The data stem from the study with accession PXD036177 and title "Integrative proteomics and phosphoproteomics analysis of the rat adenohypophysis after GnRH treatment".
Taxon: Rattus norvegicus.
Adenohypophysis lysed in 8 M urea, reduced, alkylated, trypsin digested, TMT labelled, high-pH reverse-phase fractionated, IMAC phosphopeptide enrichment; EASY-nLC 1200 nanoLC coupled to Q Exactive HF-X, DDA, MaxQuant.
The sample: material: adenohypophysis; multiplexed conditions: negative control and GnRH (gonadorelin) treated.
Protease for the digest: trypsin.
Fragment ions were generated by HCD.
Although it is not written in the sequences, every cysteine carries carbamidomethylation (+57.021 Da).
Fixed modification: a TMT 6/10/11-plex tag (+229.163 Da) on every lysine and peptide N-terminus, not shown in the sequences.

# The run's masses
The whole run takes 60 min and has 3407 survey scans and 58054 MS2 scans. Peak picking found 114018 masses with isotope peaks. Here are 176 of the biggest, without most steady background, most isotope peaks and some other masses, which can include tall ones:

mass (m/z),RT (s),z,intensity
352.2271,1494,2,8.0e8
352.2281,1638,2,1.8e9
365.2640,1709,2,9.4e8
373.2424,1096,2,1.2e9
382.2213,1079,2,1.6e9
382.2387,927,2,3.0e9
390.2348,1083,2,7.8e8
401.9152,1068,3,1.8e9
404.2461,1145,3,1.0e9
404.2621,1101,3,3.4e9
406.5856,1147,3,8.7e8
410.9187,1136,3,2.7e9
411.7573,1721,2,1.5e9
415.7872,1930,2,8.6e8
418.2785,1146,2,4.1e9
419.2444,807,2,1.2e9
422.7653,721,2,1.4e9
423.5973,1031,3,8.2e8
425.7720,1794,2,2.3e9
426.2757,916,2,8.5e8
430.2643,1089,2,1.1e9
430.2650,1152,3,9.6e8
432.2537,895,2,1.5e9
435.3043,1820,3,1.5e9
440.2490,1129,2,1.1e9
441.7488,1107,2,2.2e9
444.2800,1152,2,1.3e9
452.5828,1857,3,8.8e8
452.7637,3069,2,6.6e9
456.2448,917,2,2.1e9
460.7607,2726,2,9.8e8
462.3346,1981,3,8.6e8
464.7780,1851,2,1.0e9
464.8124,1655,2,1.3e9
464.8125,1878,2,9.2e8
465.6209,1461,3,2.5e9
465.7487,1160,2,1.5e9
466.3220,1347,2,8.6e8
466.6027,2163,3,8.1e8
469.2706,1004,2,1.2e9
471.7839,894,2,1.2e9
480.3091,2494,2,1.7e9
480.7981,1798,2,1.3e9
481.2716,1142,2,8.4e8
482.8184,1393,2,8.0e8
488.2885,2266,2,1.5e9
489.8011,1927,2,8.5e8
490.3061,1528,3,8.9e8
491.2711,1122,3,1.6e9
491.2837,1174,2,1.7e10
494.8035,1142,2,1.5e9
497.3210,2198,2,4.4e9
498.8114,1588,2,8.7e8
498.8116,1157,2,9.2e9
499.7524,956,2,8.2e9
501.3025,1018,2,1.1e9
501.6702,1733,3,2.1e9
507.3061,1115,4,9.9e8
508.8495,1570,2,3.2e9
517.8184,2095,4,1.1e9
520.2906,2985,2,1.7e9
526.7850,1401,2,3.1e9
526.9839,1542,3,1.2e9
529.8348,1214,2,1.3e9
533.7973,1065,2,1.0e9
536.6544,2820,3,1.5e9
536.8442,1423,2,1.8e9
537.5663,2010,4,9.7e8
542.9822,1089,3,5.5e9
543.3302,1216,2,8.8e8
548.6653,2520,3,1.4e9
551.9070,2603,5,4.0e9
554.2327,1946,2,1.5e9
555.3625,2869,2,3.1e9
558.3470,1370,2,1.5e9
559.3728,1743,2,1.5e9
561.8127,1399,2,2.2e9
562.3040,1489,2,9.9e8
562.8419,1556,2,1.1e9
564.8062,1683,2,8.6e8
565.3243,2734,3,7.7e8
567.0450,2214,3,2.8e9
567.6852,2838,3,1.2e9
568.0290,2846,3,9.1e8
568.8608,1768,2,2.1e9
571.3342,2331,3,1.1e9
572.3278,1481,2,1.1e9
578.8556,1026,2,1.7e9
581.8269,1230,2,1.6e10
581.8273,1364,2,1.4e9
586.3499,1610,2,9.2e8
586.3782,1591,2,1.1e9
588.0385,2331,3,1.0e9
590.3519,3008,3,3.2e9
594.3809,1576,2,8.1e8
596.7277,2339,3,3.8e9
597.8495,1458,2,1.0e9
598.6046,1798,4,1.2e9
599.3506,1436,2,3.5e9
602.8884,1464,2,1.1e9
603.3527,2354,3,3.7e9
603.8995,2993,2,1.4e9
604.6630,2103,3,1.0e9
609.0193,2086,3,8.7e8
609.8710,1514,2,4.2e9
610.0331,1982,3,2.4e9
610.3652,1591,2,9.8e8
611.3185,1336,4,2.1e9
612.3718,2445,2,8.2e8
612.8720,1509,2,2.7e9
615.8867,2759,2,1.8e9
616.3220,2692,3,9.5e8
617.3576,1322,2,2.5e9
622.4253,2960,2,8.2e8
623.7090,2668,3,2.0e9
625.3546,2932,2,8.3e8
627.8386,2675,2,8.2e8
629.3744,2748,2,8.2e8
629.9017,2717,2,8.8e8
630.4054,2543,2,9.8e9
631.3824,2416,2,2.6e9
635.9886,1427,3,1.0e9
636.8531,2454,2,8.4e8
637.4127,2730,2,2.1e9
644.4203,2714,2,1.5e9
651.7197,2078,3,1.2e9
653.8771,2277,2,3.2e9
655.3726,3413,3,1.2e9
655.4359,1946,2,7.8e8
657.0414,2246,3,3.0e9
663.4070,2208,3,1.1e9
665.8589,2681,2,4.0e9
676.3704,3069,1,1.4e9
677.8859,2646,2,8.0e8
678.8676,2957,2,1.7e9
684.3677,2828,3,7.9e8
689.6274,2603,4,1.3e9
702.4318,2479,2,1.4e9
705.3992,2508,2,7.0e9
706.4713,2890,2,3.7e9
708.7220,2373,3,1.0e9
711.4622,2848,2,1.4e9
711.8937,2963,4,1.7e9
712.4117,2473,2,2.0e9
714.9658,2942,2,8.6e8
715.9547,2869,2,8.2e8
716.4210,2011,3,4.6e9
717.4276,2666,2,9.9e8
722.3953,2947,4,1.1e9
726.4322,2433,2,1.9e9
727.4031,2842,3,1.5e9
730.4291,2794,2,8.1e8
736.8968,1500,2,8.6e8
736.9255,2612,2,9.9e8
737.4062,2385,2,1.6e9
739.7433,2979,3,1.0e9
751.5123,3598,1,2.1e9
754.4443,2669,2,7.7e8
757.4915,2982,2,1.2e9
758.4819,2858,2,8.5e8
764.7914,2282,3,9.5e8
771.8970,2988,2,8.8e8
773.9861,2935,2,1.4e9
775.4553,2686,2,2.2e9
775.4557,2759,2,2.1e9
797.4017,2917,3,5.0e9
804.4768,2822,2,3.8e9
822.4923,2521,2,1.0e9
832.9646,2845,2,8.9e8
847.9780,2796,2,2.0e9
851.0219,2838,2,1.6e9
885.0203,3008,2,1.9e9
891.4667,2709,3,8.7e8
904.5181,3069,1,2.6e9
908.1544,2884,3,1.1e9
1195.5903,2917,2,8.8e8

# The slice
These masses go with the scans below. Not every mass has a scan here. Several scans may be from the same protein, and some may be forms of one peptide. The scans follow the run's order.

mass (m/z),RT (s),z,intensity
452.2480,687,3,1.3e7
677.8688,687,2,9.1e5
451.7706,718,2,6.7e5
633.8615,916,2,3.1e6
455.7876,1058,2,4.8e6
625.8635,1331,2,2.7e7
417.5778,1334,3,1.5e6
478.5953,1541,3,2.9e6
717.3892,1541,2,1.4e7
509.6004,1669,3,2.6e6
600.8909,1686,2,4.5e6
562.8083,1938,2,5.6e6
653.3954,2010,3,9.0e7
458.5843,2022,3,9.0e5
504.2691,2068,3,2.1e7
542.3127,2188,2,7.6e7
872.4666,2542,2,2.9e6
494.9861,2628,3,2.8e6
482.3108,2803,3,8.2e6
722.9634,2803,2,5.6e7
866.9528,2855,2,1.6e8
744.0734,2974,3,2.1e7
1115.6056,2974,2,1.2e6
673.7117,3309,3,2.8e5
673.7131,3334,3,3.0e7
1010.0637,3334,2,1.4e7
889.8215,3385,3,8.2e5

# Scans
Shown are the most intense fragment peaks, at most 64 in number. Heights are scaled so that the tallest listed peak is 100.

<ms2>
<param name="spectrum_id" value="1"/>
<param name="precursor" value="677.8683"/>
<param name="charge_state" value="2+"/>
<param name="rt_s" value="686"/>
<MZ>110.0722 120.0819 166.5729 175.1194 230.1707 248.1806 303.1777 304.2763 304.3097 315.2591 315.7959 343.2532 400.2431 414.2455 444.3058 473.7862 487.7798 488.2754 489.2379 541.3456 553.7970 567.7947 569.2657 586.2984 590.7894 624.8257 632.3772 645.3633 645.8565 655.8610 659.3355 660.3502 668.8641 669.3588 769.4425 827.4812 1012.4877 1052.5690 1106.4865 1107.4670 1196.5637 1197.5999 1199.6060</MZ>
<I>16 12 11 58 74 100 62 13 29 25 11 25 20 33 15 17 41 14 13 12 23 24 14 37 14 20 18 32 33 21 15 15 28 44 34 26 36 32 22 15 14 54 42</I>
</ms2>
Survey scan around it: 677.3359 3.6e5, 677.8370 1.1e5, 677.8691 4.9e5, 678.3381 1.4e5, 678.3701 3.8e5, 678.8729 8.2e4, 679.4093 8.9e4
Suggested sequence: LTTSHPGEQR - 99%
Fragment matches:
110.0722,immonium H
175.1194,y1
230.1707,tag ion
303.1777,y2
315.2591,a1
343.2532,b1
444.3058,b2
489.2379,y4
569.2657,y5-17
586.2984,y5
632.3772,b4
668.8641,precursor-18^2+
669.3588,precursor-17^2+
769.4425,b5
1012.4877,y9
1052.5690,b8

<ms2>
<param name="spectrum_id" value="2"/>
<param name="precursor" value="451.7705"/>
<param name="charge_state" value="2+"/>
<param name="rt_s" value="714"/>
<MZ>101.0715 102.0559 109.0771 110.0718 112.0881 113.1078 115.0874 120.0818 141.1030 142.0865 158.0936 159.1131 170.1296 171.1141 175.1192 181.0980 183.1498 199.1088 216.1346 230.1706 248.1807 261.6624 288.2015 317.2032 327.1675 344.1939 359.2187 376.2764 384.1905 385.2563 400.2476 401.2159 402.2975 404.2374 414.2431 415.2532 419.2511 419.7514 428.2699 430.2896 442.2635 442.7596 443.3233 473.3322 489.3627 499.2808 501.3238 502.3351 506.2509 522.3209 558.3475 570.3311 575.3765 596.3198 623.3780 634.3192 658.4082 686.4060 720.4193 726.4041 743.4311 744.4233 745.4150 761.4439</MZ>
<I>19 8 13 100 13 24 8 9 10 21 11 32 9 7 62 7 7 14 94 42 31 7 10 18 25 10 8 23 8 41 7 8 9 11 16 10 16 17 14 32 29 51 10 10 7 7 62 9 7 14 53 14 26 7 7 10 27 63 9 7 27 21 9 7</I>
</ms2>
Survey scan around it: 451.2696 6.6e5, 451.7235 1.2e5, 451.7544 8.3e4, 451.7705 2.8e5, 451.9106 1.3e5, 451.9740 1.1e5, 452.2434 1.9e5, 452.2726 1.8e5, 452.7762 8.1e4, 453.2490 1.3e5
Suggested sequence: none found

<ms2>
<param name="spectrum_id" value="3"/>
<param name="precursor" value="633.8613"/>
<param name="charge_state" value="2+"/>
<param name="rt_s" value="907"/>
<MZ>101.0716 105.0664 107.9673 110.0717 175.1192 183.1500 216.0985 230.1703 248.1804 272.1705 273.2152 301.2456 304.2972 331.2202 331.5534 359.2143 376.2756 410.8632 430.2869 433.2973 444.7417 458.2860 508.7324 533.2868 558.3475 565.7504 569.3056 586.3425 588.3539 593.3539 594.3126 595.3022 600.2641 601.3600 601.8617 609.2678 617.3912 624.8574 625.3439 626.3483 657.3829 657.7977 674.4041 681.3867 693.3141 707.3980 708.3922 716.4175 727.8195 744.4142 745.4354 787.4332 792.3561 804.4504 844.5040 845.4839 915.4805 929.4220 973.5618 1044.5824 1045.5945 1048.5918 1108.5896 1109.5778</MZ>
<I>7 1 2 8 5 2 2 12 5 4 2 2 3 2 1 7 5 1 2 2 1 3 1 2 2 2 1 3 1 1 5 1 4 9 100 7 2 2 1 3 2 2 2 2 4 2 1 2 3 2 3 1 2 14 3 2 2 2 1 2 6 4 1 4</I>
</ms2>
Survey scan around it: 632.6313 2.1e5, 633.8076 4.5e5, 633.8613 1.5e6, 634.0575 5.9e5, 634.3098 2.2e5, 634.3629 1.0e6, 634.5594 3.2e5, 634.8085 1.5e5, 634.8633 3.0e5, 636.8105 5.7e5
Suggested sequence: EVQASM(ox)K - 90%
Fragment matches:
101.0716,immonium Q
230.1703,tag ion
331.2202,a1
359.2143,b1
376.2756,y1
430.2869,a2
458.2860,b2
558.3475,a3
586.3425,b3
601.8617,precursor-64^2+
624.8574,precursor-18^2+
625.3439,precursor-17^2+
657.3829,b4
681.3867,y4
716.4175,a5
744.4142,b5

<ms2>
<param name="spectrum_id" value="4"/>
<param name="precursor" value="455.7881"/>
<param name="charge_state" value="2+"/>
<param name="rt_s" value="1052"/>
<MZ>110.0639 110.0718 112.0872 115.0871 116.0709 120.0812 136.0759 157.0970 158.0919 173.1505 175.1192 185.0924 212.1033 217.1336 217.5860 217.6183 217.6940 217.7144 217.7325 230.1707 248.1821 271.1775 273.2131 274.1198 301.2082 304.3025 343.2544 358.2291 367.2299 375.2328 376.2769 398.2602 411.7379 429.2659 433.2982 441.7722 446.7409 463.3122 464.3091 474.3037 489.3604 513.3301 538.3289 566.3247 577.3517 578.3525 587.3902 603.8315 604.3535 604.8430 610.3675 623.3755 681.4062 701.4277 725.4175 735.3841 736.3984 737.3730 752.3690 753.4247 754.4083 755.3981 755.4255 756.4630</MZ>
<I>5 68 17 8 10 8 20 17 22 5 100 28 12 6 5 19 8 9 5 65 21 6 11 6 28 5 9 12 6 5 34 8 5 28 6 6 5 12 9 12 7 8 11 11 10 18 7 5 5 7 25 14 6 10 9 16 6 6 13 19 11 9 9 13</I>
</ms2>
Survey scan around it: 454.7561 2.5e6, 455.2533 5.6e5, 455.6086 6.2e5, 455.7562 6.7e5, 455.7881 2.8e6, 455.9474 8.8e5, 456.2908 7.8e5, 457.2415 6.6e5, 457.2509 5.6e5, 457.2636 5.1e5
Suggested sequence: AGAPPLR - 40%
Fragment matches:
112.0872,immonium R-17
158.0919,y1-17
175.1192,y1
230.1707,tag ion
271.1775,y2-17
273.2131,a1
301.2082,b1
358.2291,b2
429.2659,b3
610.3675,y6
623.3755,b5
Probable second peptide in the scan: AQHPNIVTVR (3+), giving y3 375.2328, y4 474.3037, b3 566.3247, y5 587.3902, y6 701.4277

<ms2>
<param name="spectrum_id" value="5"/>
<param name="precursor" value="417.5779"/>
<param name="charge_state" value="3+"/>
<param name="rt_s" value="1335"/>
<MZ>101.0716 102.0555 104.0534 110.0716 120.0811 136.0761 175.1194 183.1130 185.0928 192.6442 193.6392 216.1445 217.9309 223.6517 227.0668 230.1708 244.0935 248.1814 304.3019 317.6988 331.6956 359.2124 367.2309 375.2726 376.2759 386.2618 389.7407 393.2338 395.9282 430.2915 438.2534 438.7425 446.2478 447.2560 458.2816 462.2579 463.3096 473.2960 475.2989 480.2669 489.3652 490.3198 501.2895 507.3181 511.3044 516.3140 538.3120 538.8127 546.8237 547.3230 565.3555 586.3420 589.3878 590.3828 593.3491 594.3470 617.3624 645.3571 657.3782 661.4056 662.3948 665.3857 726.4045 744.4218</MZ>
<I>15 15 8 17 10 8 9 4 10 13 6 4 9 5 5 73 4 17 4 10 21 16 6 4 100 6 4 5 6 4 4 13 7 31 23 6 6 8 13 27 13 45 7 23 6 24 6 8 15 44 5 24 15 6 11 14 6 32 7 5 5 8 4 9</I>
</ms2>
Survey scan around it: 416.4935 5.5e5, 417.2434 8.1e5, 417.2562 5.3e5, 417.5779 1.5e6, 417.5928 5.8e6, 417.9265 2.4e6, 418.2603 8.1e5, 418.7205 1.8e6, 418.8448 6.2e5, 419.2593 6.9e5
Against scan 3, the neutral mass is about 16.00 Da lighter. The peaks in common include scan 3's b1, b2, b3, b4 and y1. Shifted by that mass: scan 3's y4 to 665.3857.
Suggested sequence: EVQASMK - 99%
Fragment matches:
101.0716,immonium Q
102.0555,immonium E
104.0534,immonium M
230.1708,tag ion
359.2124,b1
376.2759,y1
430.2915,a2
438.2534,y6-17^2+
458.2816,b2
507.3181,y2
586.3420,b3
594.3470,y3
657.3782,b4
665.3857,y4
726.4045,b5-18

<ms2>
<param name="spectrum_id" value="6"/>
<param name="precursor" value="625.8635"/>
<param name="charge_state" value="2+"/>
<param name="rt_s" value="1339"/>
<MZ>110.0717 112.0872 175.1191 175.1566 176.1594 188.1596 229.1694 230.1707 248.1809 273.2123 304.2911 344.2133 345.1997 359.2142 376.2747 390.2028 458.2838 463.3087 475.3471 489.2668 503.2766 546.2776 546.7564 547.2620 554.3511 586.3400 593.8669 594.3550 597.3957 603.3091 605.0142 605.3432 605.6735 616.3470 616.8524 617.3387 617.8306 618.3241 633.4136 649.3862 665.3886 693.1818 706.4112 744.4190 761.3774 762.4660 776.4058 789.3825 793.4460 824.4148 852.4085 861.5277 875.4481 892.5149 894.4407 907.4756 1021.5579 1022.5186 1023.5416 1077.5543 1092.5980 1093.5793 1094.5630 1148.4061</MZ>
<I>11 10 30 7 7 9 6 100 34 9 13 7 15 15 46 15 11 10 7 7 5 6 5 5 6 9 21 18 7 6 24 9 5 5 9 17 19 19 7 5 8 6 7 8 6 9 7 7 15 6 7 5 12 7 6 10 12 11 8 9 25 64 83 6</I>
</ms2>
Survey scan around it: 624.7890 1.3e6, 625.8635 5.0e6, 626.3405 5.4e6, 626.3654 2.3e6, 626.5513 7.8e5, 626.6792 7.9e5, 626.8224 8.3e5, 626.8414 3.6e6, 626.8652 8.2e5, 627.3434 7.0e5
The same neutral mass as scan 5, in a different charge state and at about the same time. Shared peaks include that scan's b1, b2, b3, y1, y3 and y4.
Suggested sequence: EVQASMK - 99%
Fragment matches:
230.1707,tag ion
359.2142,b1
376.2747,y1
458.2838,b2
586.3400,b3
594.3550,y3
616.8524,precursor-18^2+
665.3886,y4
744.4190,b5
793.4460,y5
875.4481,b6
892.5149,y6

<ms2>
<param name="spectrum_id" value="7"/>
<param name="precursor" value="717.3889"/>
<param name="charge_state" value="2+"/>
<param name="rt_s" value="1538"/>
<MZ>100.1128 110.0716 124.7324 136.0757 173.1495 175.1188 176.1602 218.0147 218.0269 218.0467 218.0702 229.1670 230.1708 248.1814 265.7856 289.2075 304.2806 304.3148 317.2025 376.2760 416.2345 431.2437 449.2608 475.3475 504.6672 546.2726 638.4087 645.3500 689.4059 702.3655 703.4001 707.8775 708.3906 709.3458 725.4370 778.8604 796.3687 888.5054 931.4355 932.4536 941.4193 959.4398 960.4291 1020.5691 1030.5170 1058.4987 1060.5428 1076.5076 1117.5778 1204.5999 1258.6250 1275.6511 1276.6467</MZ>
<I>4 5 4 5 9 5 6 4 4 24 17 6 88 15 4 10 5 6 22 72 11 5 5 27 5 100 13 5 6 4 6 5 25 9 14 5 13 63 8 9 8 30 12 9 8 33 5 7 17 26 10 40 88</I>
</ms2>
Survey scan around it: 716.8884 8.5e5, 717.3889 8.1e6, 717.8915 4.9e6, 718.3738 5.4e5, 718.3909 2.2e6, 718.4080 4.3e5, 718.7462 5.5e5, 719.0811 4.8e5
Suggested sequence: SGGDYSYVK - 99%
Fragment matches:
136.0757,immonium Y
230.1708,tag ion
289.2075,a1
317.2025,b1
376.2760,y1
431.2437,b3
475.3475,y2
546.2726,b4
638.4087,y3
708.3906,precursor-18^2+
709.3458,b5
725.4370,y4
796.3687,b6
888.5054,y5
931.4355,a7
941.4193,b7-18
959.4398,b7
1058.4987,b8
1060.5428,y7
1117.5778,y8

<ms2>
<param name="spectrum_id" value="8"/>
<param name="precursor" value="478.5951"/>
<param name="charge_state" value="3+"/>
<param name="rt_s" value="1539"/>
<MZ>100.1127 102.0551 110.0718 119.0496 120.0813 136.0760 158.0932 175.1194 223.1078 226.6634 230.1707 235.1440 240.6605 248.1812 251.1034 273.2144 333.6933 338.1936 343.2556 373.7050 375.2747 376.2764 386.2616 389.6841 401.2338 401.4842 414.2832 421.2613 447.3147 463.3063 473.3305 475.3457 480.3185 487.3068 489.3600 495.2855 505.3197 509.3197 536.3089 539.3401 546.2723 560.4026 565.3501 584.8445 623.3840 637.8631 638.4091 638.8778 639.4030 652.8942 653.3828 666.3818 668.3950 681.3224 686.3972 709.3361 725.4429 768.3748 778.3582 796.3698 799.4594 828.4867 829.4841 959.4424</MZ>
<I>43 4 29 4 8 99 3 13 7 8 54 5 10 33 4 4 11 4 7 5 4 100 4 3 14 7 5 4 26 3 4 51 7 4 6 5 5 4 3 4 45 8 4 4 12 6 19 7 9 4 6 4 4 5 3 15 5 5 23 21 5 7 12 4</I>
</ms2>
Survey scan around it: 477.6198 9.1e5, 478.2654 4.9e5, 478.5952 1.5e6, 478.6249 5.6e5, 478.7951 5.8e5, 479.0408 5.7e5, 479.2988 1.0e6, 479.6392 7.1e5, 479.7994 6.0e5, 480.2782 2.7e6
The same neutral mass as scan 7, at another charge and at about the same time. Shared peaks include scan 7's b4, b5, b6, b7, y1, y2, y3 and y4.
Suggested sequence: SGGDYSYVK - 99%
Fragment matches:
136.0760,immonium Y
223.1078,int. YS-28
230.1707,tag ion
251.1034,int. YS
376.2764,y1
475.3457,y2
546.2723,b4
638.4091,y3
709.3361,b5
725.4429,y4
768.3748,a6
778.3582,b6-18
796.3698,b6
959.4424,b7

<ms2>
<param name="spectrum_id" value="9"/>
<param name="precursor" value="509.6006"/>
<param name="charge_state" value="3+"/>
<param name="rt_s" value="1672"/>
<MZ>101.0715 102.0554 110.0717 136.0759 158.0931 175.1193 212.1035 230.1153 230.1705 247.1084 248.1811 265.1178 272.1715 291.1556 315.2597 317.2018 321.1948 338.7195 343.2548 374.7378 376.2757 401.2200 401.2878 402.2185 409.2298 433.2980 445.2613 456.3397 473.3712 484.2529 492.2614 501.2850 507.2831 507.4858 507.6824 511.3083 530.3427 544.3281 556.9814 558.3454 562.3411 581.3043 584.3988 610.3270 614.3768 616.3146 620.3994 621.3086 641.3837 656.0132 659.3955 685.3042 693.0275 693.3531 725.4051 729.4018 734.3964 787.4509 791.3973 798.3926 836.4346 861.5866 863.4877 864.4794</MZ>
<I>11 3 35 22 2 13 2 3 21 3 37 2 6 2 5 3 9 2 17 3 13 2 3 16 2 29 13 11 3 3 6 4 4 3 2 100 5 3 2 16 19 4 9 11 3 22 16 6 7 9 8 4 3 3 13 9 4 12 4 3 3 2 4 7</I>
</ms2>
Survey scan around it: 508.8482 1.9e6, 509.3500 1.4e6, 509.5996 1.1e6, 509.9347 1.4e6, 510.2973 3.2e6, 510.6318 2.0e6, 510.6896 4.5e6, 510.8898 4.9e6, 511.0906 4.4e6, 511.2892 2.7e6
Suggested sequence: SPSDILEM(ox)HPR - 99%
Fragment matches:
102.0554,immonium E
110.0717,immonium H
158.0931,y1-17
175.1193,y1
230.1705,tag ion
272.1715,y2
317.2018,b1
409.2298,y3
501.2850,b3
616.3146,b4
621.3086,y5-64
685.3042,y5
729.4018,b5
734.3964,y6-64
798.3926,y6

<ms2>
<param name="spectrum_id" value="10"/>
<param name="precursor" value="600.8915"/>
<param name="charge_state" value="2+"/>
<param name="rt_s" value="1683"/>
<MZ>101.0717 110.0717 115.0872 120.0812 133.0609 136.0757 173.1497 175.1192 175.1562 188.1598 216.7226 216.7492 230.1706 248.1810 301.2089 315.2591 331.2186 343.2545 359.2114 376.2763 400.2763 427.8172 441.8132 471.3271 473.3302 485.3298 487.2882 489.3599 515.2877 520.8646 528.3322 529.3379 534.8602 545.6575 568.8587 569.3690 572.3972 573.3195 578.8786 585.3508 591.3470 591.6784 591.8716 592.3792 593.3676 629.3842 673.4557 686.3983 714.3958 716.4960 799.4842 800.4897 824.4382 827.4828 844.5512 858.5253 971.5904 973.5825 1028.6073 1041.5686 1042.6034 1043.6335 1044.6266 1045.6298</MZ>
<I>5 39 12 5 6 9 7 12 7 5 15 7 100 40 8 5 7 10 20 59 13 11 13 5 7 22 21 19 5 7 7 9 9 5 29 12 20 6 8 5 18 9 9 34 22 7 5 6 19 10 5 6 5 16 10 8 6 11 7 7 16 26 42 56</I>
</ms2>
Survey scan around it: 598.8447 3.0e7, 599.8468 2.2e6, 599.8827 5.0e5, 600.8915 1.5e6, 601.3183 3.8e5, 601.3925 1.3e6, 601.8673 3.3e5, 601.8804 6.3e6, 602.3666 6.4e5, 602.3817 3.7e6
Suggested sequence: LGQTPVK - 85%
Fragment matches:
101.0717,immonium Q
230.1706,tag ion
315.2591,a1
343.2545,b1
376.2763,y1
400.2763,b2
528.3322,b3
572.3972,y3
592.3792,precursor-17^2+
629.3842,b4
858.5253,y6

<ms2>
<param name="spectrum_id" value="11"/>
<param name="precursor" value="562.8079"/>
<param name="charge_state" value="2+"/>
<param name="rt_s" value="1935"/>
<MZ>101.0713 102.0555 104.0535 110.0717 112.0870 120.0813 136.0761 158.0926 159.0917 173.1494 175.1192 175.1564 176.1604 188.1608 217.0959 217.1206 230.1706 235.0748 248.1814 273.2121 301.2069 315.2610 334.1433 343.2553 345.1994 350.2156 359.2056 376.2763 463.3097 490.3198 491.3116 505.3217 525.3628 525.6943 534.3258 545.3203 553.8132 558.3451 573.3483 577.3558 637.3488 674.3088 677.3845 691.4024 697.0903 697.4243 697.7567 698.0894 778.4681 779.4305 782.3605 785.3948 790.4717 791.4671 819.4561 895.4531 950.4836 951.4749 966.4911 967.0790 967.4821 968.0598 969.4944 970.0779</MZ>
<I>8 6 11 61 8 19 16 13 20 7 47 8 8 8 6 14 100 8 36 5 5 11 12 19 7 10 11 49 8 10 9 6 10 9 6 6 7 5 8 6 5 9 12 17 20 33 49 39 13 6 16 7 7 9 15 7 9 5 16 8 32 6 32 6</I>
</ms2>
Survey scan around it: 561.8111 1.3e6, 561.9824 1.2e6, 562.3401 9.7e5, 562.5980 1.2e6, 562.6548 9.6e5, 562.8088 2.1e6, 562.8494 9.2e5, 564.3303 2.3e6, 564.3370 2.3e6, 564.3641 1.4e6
Suggested sequence: LFSNQMR - 99%
Fragment matches:
101.0713,immonium Q
104.0535,immonium M
112.0870,immonium R-17
120.0813,immonium F
158.0926,y1-17
175.1192,y1
230.1706,tag ion
315.2610,a1
343.2553,b1
490.3198,b2
577.3558,b3
691.4024,b4
782.3605,y6
791.4671,a5
819.4561,b5

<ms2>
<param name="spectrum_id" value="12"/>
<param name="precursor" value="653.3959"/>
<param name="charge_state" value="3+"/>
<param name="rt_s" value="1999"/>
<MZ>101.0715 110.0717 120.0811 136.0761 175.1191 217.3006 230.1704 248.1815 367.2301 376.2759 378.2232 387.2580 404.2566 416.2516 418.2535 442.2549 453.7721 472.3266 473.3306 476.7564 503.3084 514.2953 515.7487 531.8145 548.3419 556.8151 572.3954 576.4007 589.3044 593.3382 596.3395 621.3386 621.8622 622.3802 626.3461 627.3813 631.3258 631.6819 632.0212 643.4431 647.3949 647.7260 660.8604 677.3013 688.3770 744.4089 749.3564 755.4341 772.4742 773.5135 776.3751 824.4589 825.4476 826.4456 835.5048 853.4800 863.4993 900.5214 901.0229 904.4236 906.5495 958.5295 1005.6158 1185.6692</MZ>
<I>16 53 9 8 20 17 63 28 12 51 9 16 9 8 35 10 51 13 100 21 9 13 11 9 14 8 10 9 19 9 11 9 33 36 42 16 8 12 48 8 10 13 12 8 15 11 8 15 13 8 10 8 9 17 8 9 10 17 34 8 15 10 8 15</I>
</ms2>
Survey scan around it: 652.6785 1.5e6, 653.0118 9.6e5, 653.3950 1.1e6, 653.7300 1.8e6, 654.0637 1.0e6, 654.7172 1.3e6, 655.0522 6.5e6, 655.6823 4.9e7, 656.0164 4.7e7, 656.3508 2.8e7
Suggested sequence: WKPPQGTESIK - 99%
Fragment matches:
101.0715,immonium Q
230.1704,tag ion
376.2759,y1
387.2580,b2^2+
416.2516,b1
548.3419,b5^2+
576.4007,y3
593.3382,y9^2+
627.3813,b7^2+
647.3949,precursor-18^3+
647.7260,precursor-17^3+
773.5135,b2
863.4993,y6
1185.6692,y9

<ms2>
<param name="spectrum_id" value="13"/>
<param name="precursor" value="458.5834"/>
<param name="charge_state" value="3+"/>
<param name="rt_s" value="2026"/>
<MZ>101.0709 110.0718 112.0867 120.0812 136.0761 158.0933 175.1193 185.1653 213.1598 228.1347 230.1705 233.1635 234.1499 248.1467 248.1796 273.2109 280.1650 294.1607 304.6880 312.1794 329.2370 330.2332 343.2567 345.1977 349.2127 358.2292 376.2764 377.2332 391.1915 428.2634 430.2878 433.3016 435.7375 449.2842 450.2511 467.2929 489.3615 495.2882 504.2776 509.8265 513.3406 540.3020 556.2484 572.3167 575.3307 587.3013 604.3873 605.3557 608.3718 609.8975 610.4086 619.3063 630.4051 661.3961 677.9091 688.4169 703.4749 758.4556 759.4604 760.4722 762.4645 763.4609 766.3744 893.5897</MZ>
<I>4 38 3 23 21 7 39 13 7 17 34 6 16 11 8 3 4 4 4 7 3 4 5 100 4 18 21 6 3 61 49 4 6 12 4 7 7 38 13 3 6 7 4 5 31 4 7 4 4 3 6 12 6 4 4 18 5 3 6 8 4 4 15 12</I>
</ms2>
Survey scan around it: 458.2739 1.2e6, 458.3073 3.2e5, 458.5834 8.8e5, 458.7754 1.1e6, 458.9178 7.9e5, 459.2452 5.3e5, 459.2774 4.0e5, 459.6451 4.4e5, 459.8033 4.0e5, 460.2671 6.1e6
Suggested sequence: QHLFDLTDR - 99%
Fragment matches:
101.0709,immonium Q
110.0718,immonium H
112.0867,immonium R-17
120.0812,immonium F
158.0933,y1-17
175.1193,y1
230.1705,tag ion
248.1467,b2^2+
304.6880,b3^2+
330.2332,a1
358.2292,b1
391.1915,y3
435.7375,b5^2+
467.2929,a2
495.2882,b2
504.2776,y4
608.3718,b3
619.3063,y5
766.3744,y6

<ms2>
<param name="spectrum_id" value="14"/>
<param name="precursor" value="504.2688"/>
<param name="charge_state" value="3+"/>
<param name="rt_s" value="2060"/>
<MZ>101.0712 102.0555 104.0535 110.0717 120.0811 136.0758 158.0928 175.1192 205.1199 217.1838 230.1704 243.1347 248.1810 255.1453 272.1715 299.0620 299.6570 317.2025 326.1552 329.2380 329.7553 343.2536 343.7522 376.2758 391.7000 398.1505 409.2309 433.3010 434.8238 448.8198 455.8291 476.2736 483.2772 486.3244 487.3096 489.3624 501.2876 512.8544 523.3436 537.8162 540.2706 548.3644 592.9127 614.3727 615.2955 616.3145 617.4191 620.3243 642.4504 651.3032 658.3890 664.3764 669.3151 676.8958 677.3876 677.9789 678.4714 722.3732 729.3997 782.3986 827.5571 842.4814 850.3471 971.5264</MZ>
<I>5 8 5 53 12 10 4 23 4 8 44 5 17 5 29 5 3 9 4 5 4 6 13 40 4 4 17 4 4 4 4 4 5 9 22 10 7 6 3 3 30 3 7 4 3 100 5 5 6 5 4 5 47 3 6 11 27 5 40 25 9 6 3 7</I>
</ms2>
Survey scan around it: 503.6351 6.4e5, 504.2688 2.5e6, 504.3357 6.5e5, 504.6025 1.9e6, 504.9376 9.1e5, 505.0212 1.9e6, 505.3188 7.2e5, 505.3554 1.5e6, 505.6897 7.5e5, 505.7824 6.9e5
Relative to scan 9, this peptide measures about 16.00 Da lighter. The peaks in common include that scan's b1, b3, b4, b5, y1, y2 and y3. Shifted by that mass: scan 9's y5 to 669.3151, y6 to 782.3986.
Suggested sequence: SPSDILEMHPR - 99%
Fragment matches:
102.0555,immonium E
104.0535,immonium M
110.0717,immonium H
158.0928,y1-17
175.1192,y1
205.1199,y3^2+
230.1704,tag ion
243.1347,int. LE
255.1453,y2-17
272.1715,y2
317.2025,b1
326.1552,y5-18^2+
391.7000,y6^2+
398.1505,int. EMH
409.2309,y3
483.2772,b3-18
501.2876,b3
540.2706,y4
616.3145,b4
651.3032,y5-18
669.3151,y5
729.3997,b5
782.3986,y6
842.4814,b6
971.5264,b7

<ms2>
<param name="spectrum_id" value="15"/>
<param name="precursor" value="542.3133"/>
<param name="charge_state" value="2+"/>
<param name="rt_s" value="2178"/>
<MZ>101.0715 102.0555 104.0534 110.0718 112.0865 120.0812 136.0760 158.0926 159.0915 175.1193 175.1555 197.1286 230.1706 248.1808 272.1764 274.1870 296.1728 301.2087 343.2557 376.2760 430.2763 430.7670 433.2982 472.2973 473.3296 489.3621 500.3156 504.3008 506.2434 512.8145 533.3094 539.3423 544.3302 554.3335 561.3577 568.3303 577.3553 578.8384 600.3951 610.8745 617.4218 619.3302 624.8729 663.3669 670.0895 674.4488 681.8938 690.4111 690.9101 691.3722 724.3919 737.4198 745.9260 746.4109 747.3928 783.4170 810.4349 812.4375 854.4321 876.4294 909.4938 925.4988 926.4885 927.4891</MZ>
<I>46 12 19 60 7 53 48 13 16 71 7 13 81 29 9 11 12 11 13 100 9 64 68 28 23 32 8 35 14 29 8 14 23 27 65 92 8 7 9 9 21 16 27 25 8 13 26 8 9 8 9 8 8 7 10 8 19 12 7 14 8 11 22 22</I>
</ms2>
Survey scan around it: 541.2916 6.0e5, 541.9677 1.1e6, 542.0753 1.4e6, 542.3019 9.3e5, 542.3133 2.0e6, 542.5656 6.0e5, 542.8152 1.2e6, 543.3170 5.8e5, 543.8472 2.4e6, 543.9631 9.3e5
Suggested sequence: AFSQFVR - 40%
Fragment matches:
101.0715,immonium Q
112.0865,immonium R-17
120.0812,immonium F
158.0926,y1-17
175.1193,y1
230.1706,tag ion
274.1870,y2
301.2087,b1
533.3094,precursor-18^2+
663.3669,b4
783.4170,y6
810.4349,b5
909.4938,b6

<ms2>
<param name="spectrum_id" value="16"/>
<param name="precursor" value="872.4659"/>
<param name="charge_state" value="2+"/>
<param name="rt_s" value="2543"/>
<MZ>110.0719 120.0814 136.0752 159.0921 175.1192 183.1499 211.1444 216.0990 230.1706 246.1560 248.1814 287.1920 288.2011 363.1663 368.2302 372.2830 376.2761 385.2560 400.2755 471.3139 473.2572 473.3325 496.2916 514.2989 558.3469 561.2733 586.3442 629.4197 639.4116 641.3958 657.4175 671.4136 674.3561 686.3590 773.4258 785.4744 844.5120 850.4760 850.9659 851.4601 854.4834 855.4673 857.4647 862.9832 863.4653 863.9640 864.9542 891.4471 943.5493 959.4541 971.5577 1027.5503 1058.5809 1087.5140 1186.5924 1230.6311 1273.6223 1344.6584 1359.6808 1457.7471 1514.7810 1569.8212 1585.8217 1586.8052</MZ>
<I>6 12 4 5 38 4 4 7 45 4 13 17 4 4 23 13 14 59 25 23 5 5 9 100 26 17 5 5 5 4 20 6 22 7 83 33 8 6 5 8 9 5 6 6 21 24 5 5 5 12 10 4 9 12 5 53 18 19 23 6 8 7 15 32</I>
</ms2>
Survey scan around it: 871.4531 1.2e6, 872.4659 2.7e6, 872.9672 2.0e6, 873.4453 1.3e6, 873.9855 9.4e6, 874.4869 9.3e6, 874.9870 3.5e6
Suggested sequence: GLASVQWSGDEPLR - 99%
Fragment matches:
159.0921,immonium W
175.1192,y1
183.1499,int. PL-28
211.1444,int. PL
230.1706,tag ion
287.1920,b1
288.2011,y2
368.2302,y3-17
372.2830,a2
385.2560,y3
400.2755,b2
471.3139,b3
496.2916,y4-18
514.2989,y4
558.3469,b4
629.4197,a5
639.4116,b5-18
657.4175,b5
686.3590,y6
785.4744,b6
863.4653,precursor-18^2+
863.9640,precursor-17^2+
959.4541,y8
971.5577,b7
1058.5809,b8
1087.5140,y9
1186.5924,y10
1230.6311,b10
1273.6223,y11
1344.6584,y12
1359.6808,b11
1457.7471,y13
1569.8212,b13

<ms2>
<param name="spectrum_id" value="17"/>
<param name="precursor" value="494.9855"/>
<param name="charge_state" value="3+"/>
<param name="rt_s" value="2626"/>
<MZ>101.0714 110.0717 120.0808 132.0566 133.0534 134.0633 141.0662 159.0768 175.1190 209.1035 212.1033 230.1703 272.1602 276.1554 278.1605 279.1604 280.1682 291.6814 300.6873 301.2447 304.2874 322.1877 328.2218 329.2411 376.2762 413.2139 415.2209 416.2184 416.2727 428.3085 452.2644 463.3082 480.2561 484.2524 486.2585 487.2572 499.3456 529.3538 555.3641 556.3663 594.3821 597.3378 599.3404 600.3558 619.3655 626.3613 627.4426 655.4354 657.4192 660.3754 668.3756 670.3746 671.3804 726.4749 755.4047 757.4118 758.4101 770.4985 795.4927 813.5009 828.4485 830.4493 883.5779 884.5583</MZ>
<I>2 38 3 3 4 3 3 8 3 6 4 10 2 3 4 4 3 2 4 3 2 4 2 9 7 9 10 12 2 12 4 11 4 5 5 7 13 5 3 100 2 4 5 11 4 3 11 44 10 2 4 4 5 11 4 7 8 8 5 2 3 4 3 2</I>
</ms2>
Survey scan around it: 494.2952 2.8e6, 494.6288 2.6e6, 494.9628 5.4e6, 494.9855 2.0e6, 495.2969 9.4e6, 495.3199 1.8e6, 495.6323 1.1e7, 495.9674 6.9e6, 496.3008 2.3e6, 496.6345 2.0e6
Suggested sequence: SVLQLLHSK - 98%
Fragment matches:
101.0714,immonium Q
110.0717,immonium H
230.1703,tag ion
291.6814,y3-18^2+
300.6873,y3^2+
376.2762,y1
416.2727,b2
463.3082,y2
529.3538,b3
657.4192,b4
770.4985,b5
883.5779,b6

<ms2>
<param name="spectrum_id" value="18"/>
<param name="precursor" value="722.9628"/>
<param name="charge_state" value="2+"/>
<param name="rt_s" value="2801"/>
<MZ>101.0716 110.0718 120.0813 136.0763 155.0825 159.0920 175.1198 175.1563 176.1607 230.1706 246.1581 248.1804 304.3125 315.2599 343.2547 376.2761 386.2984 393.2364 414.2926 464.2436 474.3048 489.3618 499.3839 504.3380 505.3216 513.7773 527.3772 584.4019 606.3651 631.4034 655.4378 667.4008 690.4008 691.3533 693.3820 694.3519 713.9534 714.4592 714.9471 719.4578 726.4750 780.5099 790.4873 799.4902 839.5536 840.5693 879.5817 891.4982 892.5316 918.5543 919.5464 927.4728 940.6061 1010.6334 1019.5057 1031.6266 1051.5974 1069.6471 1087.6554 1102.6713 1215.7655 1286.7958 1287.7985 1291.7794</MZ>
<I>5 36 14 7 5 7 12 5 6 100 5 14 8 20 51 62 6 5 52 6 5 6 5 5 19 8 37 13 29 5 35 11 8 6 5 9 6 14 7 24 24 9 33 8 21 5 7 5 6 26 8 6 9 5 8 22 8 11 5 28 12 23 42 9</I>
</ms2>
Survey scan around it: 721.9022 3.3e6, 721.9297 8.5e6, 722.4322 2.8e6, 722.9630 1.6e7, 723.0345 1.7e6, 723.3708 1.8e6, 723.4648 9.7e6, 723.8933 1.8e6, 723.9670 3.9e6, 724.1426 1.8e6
Suggested sequence: LALQALTEK - 99%
Fragment matches:
101.0716,immonium Q
230.1706,tag ion
315.2599,a1
343.2547,b1
376.2761,y1
386.2984,a2
414.2926,b2
499.3839,a3
505.3216,y2
527.3772,b3
606.3651,y3
655.4378,b4
713.9534,precursor-18^2+
714.4592,precursor-17^2+
719.4578,y4
726.4750,b5
790.4873,y5
839.5536,b6
918.5543,y6
940.6061,b7
1031.6266,y7
1069.6471,b8
1102.6713,y8

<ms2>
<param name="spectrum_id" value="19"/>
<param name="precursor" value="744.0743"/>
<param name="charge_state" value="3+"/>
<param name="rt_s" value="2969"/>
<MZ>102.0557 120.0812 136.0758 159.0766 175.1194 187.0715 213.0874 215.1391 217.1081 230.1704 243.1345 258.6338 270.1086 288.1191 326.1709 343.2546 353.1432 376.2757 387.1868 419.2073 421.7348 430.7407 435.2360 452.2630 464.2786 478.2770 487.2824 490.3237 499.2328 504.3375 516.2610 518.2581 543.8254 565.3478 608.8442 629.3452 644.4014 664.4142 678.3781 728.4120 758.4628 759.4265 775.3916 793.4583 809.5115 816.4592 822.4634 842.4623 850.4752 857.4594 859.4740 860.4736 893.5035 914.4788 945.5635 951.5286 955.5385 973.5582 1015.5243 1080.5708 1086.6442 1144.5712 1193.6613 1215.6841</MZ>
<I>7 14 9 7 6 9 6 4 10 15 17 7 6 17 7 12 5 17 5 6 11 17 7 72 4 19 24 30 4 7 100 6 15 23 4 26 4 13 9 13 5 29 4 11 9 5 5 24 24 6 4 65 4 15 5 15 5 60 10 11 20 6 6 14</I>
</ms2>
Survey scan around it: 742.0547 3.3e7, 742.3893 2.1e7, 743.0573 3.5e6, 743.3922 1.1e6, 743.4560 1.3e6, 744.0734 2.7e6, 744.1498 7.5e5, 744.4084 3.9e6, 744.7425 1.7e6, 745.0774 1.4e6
Suggested sequence: IFPGDTILETGEVIPPM(ox)R - 99%
Fragment matches:
102.0557,immonium E
120.0812,immonium F
159.0766,int. TG
175.1194,y1
187.0715,int. GE
215.1391,int. TI
230.1704,tag ion
243.1345,int. LE
258.6338,y4^2+
270.1086,int. PGD
288.1191,int. ETG
343.2546,b1
387.1868,int. GDTI
419.2073,y3
452.2630,y4-64
490.3237,b2
499.2328,y4-17
516.2610,y4
565.3478,y5-64
629.3452,y5
644.4014,b4
664.4142,y6-64
728.4120,y6
759.4265,b5
793.4583,y7-64
842.4623,b6-18
850.4752,y8-64
857.4594,y7
860.4736,b6
914.4788,y8
945.5635,a7
951.5286,y9-64
955.5385,b7-18
973.5582,b7
1015.5243,y9
1080.5708,y10-64
1086.6442,b8
1144.5712,y10
1193.6613,y11-64
1215.6841,b9

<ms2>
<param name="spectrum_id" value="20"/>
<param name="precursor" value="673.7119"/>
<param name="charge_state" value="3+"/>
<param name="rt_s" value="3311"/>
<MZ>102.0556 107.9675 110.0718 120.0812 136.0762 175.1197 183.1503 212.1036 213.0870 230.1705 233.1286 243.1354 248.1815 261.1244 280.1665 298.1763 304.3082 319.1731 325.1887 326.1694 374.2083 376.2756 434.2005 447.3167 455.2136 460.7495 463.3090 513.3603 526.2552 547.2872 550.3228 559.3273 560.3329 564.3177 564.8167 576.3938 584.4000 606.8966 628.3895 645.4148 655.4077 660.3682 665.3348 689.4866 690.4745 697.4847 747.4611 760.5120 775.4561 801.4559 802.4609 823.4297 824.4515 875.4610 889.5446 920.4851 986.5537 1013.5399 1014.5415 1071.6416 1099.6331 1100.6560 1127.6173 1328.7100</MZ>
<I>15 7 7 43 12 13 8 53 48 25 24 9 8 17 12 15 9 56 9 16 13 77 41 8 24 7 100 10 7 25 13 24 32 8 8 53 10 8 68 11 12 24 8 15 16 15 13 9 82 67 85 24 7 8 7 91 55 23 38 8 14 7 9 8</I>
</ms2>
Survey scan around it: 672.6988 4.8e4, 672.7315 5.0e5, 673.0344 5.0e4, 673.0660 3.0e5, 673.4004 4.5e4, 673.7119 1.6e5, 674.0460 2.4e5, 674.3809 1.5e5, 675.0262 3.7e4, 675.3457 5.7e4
Suggested sequence: LGLDFPNLPYLIDGSR - 99%
Fragment matches:
120.0812,immonium F
136.0762,immonium Y
175.1197,y1
230.1705,tag ion
319.1731,y3
325.1887,int. PNL
374.2083,int. LPY
434.2005,y4
460.7495,y8^2+
513.3603,b3
547.2872,y5
628.3895,b4
660.3682,y6
747.4611,a5
775.4561,b5
823.4297,y7
920.4851,y8
986.5537,b7
1071.6416,a8
1099.6331,b8
Probable second peptide in the scan: TIDIEPDIEALLSK (3+), giving y1 376.2756, y2 463.3090, b3 559.3273, y3 576.3938, y5 760.5120, b5 801.4559, b7 1013.5399

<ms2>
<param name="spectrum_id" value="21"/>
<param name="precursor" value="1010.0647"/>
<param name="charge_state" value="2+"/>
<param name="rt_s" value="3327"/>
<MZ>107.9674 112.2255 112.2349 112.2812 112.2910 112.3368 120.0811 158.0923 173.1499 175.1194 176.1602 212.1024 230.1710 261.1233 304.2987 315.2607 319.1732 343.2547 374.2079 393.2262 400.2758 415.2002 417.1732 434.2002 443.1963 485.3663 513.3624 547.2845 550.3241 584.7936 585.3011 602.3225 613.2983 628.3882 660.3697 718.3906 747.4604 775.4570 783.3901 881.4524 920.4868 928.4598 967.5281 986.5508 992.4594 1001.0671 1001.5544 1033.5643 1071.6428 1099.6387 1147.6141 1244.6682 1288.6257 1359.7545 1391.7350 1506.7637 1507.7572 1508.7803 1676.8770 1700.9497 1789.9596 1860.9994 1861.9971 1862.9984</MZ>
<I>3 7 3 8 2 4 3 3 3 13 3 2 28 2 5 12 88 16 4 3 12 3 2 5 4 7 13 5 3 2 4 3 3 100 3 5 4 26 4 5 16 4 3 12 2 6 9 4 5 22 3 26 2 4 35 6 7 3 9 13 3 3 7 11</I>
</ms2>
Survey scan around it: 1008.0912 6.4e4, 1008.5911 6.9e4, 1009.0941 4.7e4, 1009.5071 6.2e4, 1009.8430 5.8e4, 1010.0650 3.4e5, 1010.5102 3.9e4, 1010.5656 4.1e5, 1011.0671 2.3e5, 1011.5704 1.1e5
The same neutral mass as scan 20, in a different charge state and at about the same time. Shared peaks include scan 20's b7, b8, y1, y3, y4, y5, y6 and y8.
Suggested sequence: LGLDFPNLPYLIDGSR - 99%
Fragment matches:
120.0811,immonium F
158.0923,y1-17
175.1194,y1
212.1024,int. PN
230.1710,tag ion
261.1233,int. PY
315.2607,a1
319.1732,y3
343.2547,b1
374.2079,int. LPY
400.2758,b2
417.1732,y4-17
434.2002,y4
485.3663,a3
513.3624,b3
547.2845,y5
585.3011,int. PNLPY
602.3225,int. PYLID
628.3882,b4
660.3697,y6
747.4604,a5
775.4570,b5
920.4868,y8
986.5508,b7
1001.5544,precursor-17^2+
1033.5643,y9
1071.6428,a8
1099.6387,b8
1147.6141,y10
1244.6682,y11
1359.7545,b10
1391.7350,y12
1506.7637,y13
1507.7572,y13 iso1
1676.8770,y15
1700.9497,b13

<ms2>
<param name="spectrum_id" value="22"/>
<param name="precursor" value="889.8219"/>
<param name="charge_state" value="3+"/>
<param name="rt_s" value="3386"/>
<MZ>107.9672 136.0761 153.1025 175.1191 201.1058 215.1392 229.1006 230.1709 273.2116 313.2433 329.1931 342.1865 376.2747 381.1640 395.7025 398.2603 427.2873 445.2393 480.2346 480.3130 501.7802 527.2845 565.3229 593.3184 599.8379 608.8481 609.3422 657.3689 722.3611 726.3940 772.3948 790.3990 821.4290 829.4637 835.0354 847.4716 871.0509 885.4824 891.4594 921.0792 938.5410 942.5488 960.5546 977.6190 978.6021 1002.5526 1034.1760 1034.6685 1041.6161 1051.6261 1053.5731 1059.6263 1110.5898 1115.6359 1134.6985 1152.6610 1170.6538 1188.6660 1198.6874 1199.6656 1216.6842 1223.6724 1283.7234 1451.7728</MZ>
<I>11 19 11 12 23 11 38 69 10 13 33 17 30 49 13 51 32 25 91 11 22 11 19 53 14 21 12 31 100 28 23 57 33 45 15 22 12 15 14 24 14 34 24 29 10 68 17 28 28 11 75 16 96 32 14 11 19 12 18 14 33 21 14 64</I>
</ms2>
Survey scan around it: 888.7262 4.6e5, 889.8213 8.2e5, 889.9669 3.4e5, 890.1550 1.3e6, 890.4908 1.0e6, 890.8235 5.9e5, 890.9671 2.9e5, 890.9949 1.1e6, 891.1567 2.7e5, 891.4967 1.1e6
Suggested sequence: AM(ox)NLDVLLTPMLGPALDLNTPGR - 99%
Fragment matches:
175.1191,y1
230.1709,tag ion
273.2116,a1
329.1931,y3
342.1865,int. PML
527.2845,y10^2+
657.3689,y6
726.3940,y14^2+
772.3948,y7
790.3990,b5
885.4824,y8
1002.5526,b7
1053.5731,y10
1110.5898,y11
1115.6359,b8
1199.6656,b9-17
1216.6842,b9
1223.6724,y12
1451.7728,y14

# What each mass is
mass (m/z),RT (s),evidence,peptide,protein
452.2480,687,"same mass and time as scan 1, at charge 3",LTTSHPGEQR,Armc9
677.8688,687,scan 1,LTTSHPGEQR,Armc9
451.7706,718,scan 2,unlabelled,-
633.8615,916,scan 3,EVQASM(ox)K,Ckap4
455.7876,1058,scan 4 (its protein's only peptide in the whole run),AGAPPLR (only a guess),"Arap3, if the peptide is right (rests on one peptide)"
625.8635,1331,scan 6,EVQASMK,Ckap4
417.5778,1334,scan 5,EVQASMK,Ckap4
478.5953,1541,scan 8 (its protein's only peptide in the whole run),SGGDYSYVK,Slc7a8 (rests on one peptide)
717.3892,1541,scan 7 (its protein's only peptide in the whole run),SGGDYSYVK,Slc7a8 (rests on one peptide)
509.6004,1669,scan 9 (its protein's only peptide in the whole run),SPSDILEM(ox)HPR,Selenoi (rests on one peptide)
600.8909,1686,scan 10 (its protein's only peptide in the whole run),LGQTPVK,Dph2 (rests on one peptide)
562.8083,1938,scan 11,LFSNQMR,Armc9
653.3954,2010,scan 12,WKPPQGTESIK,Puf60
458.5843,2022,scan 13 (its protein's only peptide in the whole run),QHLFDLTDR,Ano1 (rests on one peptide)
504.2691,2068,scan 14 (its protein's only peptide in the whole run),SPSDILEMHPR,Selenoi (rests on one peptide)
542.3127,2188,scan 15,AFSQFVR (only a guess),-
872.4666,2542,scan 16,GLASVQWSGDEPLR,Armc9
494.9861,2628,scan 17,SVLQLLHSK,Armc9
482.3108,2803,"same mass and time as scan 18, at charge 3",LALQALTEK,Ckap4
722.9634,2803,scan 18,LALQALTEK,Ckap4
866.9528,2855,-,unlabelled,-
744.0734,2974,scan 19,IFPGDTILETGEVIPPM(ox)R,Ndufb6
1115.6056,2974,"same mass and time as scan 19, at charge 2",IFPGDTILETGEVIPPM(ox)R,Ndufb6
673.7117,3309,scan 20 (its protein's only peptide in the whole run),LGLDFPNLPYLIDGSR,Gstm1 (rests on one peptide)
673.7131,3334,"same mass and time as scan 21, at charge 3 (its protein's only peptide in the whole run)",LGLDFPNLPYLIDGSR,Gstm1 (rests on one peptide)
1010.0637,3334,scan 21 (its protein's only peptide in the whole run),LGLDFPNLPYLIDGSR,Gstm1 (rests on one peptide)
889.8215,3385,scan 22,AM(ox)NLDVLLTPMLGPALDLNTPGR,Faah

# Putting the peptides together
- Scans 1, 11, 16 and 17: 4 peptides of LisH domain-containing protein ARMC9 (Armc9, A1A5P5). These scans cover residues 274-280, 345-354, 376-384 and 639-652 of its 730 residues.
- Scans 3, 5, 6 and 18: 2 peptides of Cytoskeleton-associated protein 4 (Ckap4, D3ZH41). These scans cover residues 275-281 and 327-335 of its 575 residues.